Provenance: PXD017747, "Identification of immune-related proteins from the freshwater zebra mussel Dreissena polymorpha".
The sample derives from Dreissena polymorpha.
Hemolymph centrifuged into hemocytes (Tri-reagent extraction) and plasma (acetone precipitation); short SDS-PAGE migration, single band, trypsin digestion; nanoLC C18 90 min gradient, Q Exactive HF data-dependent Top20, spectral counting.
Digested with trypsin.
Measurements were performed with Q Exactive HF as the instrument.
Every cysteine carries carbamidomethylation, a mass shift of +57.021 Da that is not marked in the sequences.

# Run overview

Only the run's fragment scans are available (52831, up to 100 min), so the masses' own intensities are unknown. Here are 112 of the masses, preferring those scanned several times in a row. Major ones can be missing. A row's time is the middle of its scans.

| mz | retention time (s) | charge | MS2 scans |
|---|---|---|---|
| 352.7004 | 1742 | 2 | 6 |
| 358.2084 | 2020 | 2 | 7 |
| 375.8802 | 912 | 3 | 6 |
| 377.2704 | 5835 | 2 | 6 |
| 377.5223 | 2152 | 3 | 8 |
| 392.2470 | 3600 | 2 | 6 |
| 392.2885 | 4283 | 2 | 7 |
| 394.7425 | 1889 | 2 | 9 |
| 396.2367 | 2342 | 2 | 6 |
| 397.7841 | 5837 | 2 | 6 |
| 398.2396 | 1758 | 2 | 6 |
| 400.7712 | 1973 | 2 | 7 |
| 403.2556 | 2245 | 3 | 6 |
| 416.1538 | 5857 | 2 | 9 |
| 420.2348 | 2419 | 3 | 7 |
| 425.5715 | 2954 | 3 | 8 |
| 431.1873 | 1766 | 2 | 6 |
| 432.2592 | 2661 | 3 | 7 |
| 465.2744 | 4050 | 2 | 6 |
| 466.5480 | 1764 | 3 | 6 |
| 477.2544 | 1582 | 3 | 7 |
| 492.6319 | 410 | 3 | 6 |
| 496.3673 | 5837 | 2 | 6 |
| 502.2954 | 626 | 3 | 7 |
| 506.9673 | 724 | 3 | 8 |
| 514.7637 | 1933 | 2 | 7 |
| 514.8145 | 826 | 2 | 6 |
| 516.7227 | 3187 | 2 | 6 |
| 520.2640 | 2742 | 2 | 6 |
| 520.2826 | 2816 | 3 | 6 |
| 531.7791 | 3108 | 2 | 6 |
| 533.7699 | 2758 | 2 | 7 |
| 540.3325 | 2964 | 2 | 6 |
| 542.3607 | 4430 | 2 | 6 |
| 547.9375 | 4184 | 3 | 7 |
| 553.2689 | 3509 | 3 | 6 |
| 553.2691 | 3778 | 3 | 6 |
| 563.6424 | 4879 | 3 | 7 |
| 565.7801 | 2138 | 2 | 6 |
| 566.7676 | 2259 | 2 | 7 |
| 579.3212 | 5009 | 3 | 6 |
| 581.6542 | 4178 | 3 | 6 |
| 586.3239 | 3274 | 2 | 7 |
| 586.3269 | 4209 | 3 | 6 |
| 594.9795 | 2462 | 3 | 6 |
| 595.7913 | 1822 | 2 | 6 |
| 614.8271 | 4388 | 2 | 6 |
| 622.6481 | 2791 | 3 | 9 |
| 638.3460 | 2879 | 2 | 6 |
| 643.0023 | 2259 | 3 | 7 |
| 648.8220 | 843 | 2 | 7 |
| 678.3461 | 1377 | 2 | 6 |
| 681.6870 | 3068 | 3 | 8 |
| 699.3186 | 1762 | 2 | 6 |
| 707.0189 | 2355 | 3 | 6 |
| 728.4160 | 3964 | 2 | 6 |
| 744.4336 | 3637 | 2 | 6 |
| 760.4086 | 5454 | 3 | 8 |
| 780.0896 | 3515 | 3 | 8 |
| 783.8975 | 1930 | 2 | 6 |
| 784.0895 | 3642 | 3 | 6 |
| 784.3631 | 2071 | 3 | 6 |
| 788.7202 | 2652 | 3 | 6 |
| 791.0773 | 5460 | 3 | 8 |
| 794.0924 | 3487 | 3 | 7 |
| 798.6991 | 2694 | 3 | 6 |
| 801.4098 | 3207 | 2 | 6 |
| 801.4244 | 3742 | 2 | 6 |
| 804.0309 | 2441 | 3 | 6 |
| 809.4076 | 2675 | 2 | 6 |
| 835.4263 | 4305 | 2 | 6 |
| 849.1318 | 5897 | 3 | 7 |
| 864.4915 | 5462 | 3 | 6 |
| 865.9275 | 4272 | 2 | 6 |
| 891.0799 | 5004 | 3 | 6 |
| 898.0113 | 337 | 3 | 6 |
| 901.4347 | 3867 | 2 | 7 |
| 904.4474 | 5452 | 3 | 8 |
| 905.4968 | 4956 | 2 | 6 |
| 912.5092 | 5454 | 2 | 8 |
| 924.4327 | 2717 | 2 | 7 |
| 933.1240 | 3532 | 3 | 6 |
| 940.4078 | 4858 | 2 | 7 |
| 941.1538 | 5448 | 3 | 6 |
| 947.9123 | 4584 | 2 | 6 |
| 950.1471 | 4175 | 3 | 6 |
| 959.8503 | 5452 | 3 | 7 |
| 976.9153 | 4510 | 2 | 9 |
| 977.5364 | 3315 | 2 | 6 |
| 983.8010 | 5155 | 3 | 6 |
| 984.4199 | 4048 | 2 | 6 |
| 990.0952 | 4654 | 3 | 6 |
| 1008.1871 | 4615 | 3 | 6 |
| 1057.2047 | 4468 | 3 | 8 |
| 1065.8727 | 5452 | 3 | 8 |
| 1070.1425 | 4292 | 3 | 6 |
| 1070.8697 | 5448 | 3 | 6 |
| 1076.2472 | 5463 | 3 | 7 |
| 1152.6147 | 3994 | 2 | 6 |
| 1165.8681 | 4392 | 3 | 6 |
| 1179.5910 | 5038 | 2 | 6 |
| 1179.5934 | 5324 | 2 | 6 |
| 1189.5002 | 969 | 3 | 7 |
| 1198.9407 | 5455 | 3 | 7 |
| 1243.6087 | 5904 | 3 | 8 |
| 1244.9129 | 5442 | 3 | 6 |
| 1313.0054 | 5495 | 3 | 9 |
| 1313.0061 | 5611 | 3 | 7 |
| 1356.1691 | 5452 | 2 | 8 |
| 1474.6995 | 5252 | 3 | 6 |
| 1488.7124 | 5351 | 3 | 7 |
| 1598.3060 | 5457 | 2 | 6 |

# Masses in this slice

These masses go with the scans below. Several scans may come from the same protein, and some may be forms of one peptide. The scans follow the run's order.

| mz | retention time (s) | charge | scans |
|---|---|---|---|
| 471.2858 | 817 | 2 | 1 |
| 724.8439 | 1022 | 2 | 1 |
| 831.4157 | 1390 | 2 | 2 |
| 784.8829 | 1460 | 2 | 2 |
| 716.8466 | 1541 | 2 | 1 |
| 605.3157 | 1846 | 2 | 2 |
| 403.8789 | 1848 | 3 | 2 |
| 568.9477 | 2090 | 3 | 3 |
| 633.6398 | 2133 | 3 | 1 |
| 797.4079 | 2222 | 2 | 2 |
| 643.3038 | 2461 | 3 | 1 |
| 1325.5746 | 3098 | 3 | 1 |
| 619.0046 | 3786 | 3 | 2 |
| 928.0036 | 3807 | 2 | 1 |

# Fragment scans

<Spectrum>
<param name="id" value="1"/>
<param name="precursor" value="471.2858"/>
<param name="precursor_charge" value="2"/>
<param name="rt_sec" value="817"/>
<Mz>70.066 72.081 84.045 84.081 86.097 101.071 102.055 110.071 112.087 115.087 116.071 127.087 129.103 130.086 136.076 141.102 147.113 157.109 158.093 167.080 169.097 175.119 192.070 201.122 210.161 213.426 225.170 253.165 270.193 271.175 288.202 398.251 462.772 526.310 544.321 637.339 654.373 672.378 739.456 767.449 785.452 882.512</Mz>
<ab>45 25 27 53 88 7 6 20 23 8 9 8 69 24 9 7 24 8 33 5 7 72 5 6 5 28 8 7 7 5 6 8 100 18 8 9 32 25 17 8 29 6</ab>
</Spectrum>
Labelled peaks:
y1 175.119
y2 288.202
y4 544.321
y5 672.378
y6 785.452
b2 270.193
b3 398.251
b4 526.310
b5 654.373
b6 767.449
y1-H2O 157.109
y1-NH3 158.093
y2-NH3 271.175
b2-NH3 253.165
b5-NH3 637.339
a6 739.456
precursor-NH3²⁺ 462.772
Imm-Q-NH3 84.045
Imm-L/I 86.097
Imm-Q 101.071
Imm-R-NH3 112.087
Peptide candidates:
1) RLQQQLR (prob. 99%)
Source protein: FERM domain-containing protein (DPMN_055454, A0A9D4CQT9)

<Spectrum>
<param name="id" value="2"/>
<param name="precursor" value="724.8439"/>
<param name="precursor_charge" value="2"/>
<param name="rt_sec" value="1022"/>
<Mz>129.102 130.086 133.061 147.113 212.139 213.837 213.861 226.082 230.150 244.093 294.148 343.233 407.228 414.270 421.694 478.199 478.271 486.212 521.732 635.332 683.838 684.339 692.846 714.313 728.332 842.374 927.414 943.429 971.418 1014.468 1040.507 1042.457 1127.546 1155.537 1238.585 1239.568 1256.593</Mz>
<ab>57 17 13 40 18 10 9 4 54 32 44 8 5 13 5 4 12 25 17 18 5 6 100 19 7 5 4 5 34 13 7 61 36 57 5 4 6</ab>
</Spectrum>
Labelled peaks:
y1 147.113
y2 294.148
y3 407.228
y4 478.271
b2 244.093
b6 714.313
b7 842.374
b7²⁺ 421.694
b8 971.418
b8²⁺ 486.212
b9 1042.457
b9²⁺ 521.732
b10 1155.537
y1-H2O 129.102
y1-NH3 130.086
y2-CH4SO 230.150
y3-CH4SO 343.233
y4-CH4SO 414.270
b2-H2O 226.082
b11-CH4SO 1238.585
a8 943.429
a10 1127.546
precursor-CH4SO²⁺ 692.846
Peptide candidates:
1) DQAQRDQEALM(ox)K (prob. 99%)
Source protein: FERM domain-containing protein (DPMN_055454, A0A9D4CQT9)

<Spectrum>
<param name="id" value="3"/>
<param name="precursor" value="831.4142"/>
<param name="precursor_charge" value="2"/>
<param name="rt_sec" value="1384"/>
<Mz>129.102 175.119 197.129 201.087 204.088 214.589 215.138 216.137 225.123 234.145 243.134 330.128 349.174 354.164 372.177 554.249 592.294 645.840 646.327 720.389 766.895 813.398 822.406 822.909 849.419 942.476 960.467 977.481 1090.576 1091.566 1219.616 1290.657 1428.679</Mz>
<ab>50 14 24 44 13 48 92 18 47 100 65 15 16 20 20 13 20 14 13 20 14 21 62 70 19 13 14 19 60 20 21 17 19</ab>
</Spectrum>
Labelled peaks:
y2 234.145
y3 349.174
y5 592.294
y6 720.389
y8 977.481
y9 1090.576
y10 1219.616
y11 1290.657
y13²⁺ 766.895
b2 243.134
b3 372.177
b7 813.398
b12 1428.679
y1-H2O 129.102
y2-H2O 216.137
y8-NH3 960.467
b2-H2O 225.123
b3-H2O 354.164
b5-H2O 554.249
a2 215.138
precursor-H2O²⁺ 822.406
precursor-NH3²⁺ 822.909
internal EA 201.087
internal EAE 330.128
Peptide candidates:
1) ELEAELQEKKDDSK (prob. 99%)
Source protein: FERM domain-containing protein (DPMN_055454, A0A9D4CQT9)

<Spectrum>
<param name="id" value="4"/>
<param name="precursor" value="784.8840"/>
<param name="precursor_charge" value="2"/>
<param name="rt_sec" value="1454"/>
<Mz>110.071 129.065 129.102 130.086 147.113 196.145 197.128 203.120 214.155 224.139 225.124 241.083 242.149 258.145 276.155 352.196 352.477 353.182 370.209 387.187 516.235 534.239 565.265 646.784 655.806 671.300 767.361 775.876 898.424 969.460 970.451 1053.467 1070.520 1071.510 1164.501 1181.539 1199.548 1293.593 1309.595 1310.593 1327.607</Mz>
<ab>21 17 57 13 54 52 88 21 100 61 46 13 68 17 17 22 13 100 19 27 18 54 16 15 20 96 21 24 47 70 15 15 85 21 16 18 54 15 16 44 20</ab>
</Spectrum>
Labelled peaks:
y1 147.113
y2 276.155
y4 534.239
y5 671.300
y7 898.424
y8 969.460
y10 1199.548
y11 1327.607
b2 242.149
b3 370.209
b11 1293.593
y1-H2O 129.102
y1-NH3 130.086
y2-H2O 258.145
y3-H2O 387.187
y10-H2O 1181.539
y11-H2O 1309.595
y11-NH3 1310.593
b2-H2O 224.139
b2-NH3 225.124
b3-H2O 352.196
b3-NH3 353.182
b7-H2O 767.361
a2 214.155
precursor-H2O²⁺ 775.876
Imm-H 110.071
Peptide candidates:
1) QLQETANLHEEEK (prob. 99%)
Source protein: FERM domain-containing protein (DPMN_055454, A0A9D4CQT9)

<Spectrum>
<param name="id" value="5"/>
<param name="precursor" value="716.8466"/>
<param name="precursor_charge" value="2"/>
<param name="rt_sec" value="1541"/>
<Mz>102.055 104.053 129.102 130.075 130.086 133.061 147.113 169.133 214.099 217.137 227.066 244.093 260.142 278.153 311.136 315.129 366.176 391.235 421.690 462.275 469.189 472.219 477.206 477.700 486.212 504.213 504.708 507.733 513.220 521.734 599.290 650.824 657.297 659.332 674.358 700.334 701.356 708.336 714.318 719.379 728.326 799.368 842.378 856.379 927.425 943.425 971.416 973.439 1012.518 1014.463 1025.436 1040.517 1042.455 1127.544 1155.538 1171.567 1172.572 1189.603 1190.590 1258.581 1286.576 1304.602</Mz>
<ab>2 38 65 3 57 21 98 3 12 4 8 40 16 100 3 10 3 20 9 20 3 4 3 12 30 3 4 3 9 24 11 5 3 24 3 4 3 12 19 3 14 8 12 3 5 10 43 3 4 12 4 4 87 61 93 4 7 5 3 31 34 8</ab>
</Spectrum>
Relative to scan 2, the neutral mass is about 15.99 Da lighter. The peaks in common include that scan's b7, b7²⁺, b8, b8²⁺, b9, b9²⁺, b10 and y1. Shifted by that mass: that scan's y2 to 278.153, y3 to 391.235, y4 to 462.275.
Labelled peaks:
y1 147.113
y2 278.153
y3 391.235
y4 462.275
y6 719.379
y10 1189.603
y11²⁺ 659.332
b2 244.093
b3 315.129
b5 599.290
b6 714.318
b7 842.378
b7²⁺ 421.690
b8 971.416
b8²⁺ 486.212
b9 1042.455
b9²⁺ 521.734
b10 1155.538
b11 1286.576
y1-H2O 129.102
y1-NH3 130.086
y2-H2O 260.142
y10-NH3 1172.572
y11-NH3²⁺ 650.824
b2-NH3 227.066
b8-H2O²⁺ 477.206
b8-NH3²⁺ 477.700
b9-NH3 1025.436
b9-NH3²⁺ 513.220
a8 943.425
a9 1014.463
a10 1127.544
a11 1258.581
precursor-NH3²⁺ 708.336
Imm-E 102.055
Imm-M 104.053
Peptide candidates:
1) DQAQRDQEALMK (prob. 99%)
Source protein: FERM domain-containing protein (DPMN_055454, A0A9D4CQT9)

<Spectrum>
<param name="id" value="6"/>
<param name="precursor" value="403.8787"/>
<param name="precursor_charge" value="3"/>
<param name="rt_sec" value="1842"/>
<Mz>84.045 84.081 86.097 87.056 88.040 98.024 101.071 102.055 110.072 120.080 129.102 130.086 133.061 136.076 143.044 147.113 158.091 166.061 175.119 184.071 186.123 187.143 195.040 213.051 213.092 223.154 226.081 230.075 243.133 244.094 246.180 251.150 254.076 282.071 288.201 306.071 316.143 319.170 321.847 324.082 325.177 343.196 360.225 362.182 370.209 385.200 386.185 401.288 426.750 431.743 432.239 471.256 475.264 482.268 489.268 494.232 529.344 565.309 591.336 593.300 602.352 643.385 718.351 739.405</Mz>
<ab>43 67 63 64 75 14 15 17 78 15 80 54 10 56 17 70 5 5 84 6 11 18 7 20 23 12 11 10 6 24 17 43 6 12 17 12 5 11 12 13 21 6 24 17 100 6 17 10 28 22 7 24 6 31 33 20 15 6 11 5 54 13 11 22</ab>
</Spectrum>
Labelled peaks:
y1 147.113
y2 246.180
y3 360.225
y4 489.268
y5 602.352
y6 739.405
y6²⁺ 370.209
y7²⁺ 426.750
b2 230.075
y1-H2O 129.102
y1-NH3 130.086
y3-NH3 343.196
y4-H2O 471.256
y8-NH3²⁺ 482.268
b2-NH3 213.051
a1 87.056
internal LH-CO 223.154
internal LE 243.133
internal DQ 244.094
internal LH 251.150
internal DQLH 494.232
Imm-E-H2O 84.045
Imm-K-NH3 84.081
Imm-L/I 86.097
Imm-D 88.040
Imm-Q 101.071
Imm-E 102.055
Imm-H 110.072
Peptide candidates:
1) NDQLHLENVK (prob. 99%)
Source protein: FERM domain-containing protein (DPMN_055454, A0A9D4CQT9)

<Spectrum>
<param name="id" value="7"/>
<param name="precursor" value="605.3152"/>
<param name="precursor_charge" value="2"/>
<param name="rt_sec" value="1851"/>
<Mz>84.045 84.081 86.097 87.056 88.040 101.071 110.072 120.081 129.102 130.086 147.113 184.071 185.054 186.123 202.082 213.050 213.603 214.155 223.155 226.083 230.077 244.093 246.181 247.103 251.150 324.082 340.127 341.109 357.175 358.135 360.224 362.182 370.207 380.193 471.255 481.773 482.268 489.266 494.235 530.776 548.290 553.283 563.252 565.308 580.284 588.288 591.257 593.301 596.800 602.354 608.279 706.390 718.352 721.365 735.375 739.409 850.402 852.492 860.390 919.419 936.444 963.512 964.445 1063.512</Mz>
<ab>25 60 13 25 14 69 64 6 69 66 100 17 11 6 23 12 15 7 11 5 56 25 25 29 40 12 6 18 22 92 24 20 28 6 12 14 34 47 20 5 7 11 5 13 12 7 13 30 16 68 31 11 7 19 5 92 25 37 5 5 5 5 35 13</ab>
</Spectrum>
The same neutral mass as scan 6, in a different charge state and at about the same time. The peaks in common include scan 6's b2, y1, y2, y3, y4, y5, y6 and y6²⁺.
Labelled peaks:
y1 147.113
y2 246.181
y3 360.224
y4 489.266
y5 602.354
y6 739.409
y6²⁺ 370.207
y7 852.492
y9²⁺ 548.290
b2 230.077
b3 358.135
b5 608.279
b6 721.365
b7 850.402
b8 964.445
b9 1063.512
y1-H2O 129.102
y1-NH3 130.086
y4-H2O 471.255
y8-H2O²⁺ 481.773
y8-NH3²⁺ 482.268
b2-NH3 213.050
b3-H2O 340.127
b3-NH3 341.109
b5-NH3 591.257
a1 87.056
a2 202.082
a5 580.284
precursor-NH3²⁺ 596.800
internal LH-CO 223.155
internal DQ 244.093
internal LH 251.150
internal DQL 357.175
internal HLE-H2O 362.182
internal HLE 380.193
internal DQLH 494.235
Imm-E-H2O 84.045
Imm-K-NH3 84.081
Imm-L/I 86.097
Imm-D 88.040
Imm-Q 101.071
Imm-H 110.072
Peptide candidates:
1) NDQLHLENVK (prob. 99%)
Source protein: FERM domain-containing protein (DPMN_055454, A0A9D4CQT9)

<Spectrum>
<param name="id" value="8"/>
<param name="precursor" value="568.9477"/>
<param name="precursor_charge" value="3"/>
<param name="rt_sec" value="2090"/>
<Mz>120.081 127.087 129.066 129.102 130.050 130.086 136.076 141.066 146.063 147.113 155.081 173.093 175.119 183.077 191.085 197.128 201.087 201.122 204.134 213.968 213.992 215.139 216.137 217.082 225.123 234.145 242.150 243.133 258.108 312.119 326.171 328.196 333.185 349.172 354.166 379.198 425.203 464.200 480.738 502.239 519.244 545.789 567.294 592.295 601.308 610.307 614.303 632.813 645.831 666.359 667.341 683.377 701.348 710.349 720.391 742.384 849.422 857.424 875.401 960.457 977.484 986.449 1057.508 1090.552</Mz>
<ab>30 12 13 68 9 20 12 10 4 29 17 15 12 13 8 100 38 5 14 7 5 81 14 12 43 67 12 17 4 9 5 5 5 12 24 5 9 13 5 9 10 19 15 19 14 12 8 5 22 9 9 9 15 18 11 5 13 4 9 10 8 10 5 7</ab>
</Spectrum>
Labelled peaks: nothing assigned
Peptide candidates: unknown

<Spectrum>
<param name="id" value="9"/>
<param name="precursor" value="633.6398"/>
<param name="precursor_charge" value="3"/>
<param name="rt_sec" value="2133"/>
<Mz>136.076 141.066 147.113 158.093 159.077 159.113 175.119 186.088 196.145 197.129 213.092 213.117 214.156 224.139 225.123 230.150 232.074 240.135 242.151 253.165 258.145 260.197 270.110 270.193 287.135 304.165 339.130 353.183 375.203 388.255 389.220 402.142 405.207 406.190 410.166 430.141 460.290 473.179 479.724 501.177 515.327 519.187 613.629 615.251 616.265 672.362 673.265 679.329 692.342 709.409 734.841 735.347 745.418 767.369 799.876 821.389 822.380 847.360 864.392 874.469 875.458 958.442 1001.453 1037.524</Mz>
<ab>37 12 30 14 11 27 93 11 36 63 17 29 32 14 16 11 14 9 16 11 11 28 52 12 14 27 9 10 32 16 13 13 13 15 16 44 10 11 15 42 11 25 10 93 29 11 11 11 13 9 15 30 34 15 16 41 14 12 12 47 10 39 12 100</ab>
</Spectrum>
Labelled peaks: nothing assigned
Peptide candidates: unknown

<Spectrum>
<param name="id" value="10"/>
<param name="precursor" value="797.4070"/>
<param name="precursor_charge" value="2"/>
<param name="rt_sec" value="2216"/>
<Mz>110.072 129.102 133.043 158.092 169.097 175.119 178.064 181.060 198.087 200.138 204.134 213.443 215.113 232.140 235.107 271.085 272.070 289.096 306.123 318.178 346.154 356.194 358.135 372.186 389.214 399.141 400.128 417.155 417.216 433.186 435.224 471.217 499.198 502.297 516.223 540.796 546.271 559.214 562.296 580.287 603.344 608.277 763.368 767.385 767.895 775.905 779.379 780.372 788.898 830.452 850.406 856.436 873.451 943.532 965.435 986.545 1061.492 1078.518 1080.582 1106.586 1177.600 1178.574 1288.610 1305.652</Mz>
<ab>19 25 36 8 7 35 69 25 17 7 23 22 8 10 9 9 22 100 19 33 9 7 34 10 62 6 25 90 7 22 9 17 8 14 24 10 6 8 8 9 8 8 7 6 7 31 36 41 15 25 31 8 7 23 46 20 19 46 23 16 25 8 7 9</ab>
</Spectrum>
Compared with scan 7, this peptide measures about 384.18 Da heavier. Recurring here: scan 7's b3, b5 and b7. Moved by the same mass, divided by the ion's charge: that scan's y4 to 873.451 (y7 here), y5 to 986.545 (y8 here), y6²⁺ to 562.296 (y9²⁺ here).
Labelled peaks:
y1 175.119
y2 232.140
y7 873.451
y8 986.545
y9²⁺ 562.296
b3 358.135
b4 471.217
b5 608.277
b7 850.406
y1-NH3 158.092
y2-NH3 215.113
a5 580.287
precursor-NH3²⁺ 788.898
Imm-H 110.072
Peptide candidates:
1) NDQLHLENVK(carb)QGR (prob. 80%)
2) other (prob. 20%)
Source protein: FERM domain-containing protein (DPMN_055454, A0A9D4CQT9), if the peptide is right

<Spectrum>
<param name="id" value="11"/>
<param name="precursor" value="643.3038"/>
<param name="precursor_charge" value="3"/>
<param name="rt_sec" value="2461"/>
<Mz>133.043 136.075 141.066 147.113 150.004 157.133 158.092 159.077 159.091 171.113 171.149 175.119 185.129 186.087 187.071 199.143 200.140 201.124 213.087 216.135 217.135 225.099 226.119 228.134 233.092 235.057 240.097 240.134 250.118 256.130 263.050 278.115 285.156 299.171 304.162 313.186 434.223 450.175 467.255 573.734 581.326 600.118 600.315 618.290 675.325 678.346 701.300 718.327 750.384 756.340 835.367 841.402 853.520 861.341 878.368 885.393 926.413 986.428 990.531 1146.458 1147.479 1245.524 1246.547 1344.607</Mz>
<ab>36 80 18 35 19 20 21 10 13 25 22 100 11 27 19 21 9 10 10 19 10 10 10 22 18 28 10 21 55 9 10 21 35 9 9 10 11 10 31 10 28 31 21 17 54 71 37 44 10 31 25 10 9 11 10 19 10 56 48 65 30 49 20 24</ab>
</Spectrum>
Labelled peaks:
y1 175.119
y2 304.162
y6 756.340
y8 986.428
y9 1146.458
y9²⁺ 573.734
y10 1245.524
y11 1344.607
b2 187.071
y1-NH3 158.092
a2 159.077
internal NAV 285.156
internal INA 299.171
Imm-C(cam) 133.043
Peptide candidates:
1) ADINAVVVCTENNSHER (prob. 99%)
Source protein: Gfo/Idh/MocA-like oxidoreductase N-terminal domain-containing protein (DPMN_055693, A0A9D4HSX8)

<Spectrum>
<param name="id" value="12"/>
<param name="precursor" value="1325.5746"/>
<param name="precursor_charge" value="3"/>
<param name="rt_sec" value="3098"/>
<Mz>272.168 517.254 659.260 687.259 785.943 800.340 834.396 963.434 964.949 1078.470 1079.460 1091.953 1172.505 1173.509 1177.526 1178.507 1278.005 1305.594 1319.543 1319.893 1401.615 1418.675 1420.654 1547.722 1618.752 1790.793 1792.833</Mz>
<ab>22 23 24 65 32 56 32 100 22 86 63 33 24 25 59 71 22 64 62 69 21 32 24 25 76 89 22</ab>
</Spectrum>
Labelled peaks:
y2 272.168
y4 517.254
y7 834.396
y8 963.434
y9 1078.470
y10 1177.526
y11 1305.594
y12 1418.675
y13 1547.722
y14 1618.752
y16 1790.793
b6 687.259
b7 800.340
b10 1172.505
b18²⁺ 1091.953
b22²⁺ 1278.005
a6 659.260
b10+i 1173.509
Peptide candidates:
1) AMESMHLKEDKEEDDQEHGDAELQVDESMVNMPR via the M+2 peak (prob. 90%)
Source protein: FERM domain-containing protein (DPMN_055454, A0A9D4CQT9)

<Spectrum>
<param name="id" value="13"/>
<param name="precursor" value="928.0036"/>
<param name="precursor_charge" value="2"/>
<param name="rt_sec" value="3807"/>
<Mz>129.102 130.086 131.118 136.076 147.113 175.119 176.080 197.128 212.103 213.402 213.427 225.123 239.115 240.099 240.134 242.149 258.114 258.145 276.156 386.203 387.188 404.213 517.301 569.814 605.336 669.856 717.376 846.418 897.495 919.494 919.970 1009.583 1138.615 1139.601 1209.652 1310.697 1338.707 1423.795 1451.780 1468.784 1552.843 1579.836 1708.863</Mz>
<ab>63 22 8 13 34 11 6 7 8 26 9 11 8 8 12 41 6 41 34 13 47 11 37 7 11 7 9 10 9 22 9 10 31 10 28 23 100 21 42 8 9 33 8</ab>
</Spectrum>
Labelled peaks:
y1 147.113
y2 276.156
y3 404.213
y4 517.301
y6 717.376
y7 846.418
b2 242.149
b8 1009.583
b9 1138.615
b9²⁺ 569.814
b10 1209.652
b10²⁺ 605.336
b11 1338.707
b11²⁺ 669.856
b12 1451.780
b13 1579.836
b14 1708.863
y1-H2O 129.102
y1-NH3 130.086
y2-H2O 258.145
y3-H2O 386.203
y3-NH3 387.188
y12-NH3 1468.784
b2-NH3 225.123
a11 1310.697
a12 1423.795
precursor-NH3²⁺ 919.494
Peptide candidates:
1) LQQQLRELEAELQEK (prob. 99%)
Source protein: FERM domain-containing protein (DPMN_055454, A0A9D4CQT9)

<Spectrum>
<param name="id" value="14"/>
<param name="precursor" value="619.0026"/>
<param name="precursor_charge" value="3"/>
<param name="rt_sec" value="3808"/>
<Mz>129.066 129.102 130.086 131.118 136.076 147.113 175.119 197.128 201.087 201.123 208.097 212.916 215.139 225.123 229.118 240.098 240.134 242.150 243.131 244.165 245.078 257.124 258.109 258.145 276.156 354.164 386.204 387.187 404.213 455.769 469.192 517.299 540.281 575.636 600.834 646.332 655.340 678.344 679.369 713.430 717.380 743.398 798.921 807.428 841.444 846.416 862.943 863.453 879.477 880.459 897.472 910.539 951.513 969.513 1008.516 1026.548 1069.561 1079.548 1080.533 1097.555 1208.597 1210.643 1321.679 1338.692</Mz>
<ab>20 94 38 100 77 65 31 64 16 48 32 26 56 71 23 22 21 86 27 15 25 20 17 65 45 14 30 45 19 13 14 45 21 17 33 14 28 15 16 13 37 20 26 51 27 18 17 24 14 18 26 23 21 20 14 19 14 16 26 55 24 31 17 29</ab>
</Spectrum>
Same neutral mass as scan 13, at another charge and at about the same time. The peaks in common include that scan's b2, b11, y1, y2, y3, y4, y6 and y7.
Labelled peaks:
y1 147.113
y2 276.156
y3 404.213
y4 517.299
y5 646.332
y6 717.380
y7 846.416
y11²⁺ 679.369
y12²⁺ 743.398
y13²⁺ 807.428
b2 242.150
b11 1338.692
y1-H2O 129.102
y1-NH3 130.086
y2-H2O 258.145
y3-H2O 386.204
y3-NH3 387.187
y13-NH3²⁺ 798.921
y14-NH3²⁺ 862.943
b2-NH3 225.123
b7-NH3 879.477
b11-NH3 1321.679
Peptide candidates:
1) LQQQLRELEAELQEK (prob. 99%)
Source protein: FERM domain-containing protein (DPMN_055454, A0A9D4CQT9)

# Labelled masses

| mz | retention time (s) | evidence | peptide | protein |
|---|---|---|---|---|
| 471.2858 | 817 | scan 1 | RLQQQLR | FERM domain-containing protein (A0A9D4CQT9) |
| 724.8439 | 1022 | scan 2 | DQAQRDQEALM(ox)K | FERM domain-containing protein (A0A9D4CQT9) |
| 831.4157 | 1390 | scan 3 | ELEAELQEKKDDSK | FERM domain-containing protein (A0A9D4CQT9) |
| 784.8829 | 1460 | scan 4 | QLQETANLHEEEK | FERM domain-containing protein (A0A9D4CQT9) |
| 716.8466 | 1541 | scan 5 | DQAQRDQEALMK | FERM domain-containing protein (A0A9D4CQT9) |
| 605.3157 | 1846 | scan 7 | NDQLHLENVK | FERM domain-containing protein (A0A9D4CQT9) |
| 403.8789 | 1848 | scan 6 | NDQLHLENVK | FERM domain-containing protein (A0A9D4CQT9) |
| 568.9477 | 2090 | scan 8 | not assigned | - |
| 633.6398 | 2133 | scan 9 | not assigned | - |
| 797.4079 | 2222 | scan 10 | NDQLHLENVK(carb)QGR (uncertain) | FERM domain-containing protein (A0A9D4CQT9), if the peptide is right |
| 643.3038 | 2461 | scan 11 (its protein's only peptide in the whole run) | ADINAVVVCTENNSHER | Gfo/Idh/MocA-like oxidoreductase N-terminal domain-containing protein (A0A9D4HSX8) (rests on one peptide) |
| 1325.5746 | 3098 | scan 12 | AMESMHLKEDKEEDDQEHGDAELQVDESMVNMPR via the M+2 peak | FERM domain-containing protein (A0A9D4CQT9) |
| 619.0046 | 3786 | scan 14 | LQQQLRELEAELQEK | FERM domain-containing protein (A0A9D4CQT9) |
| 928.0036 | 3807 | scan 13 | LQQQLRELEAELQEK | FERM domain-containing protein (A0A9D4CQT9) |

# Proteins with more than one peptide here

- Scans 1, 2, 3, 4, 5, 6, 7, 12, 13 and 14: 7 peptides of FERM domain-containing protein (DPMN_055454, A0A9D4CQT9). These scans cover residues 395-407, 447-492, 506-526 and 530-539 of its 566 residues. Scan 10 may belong here too.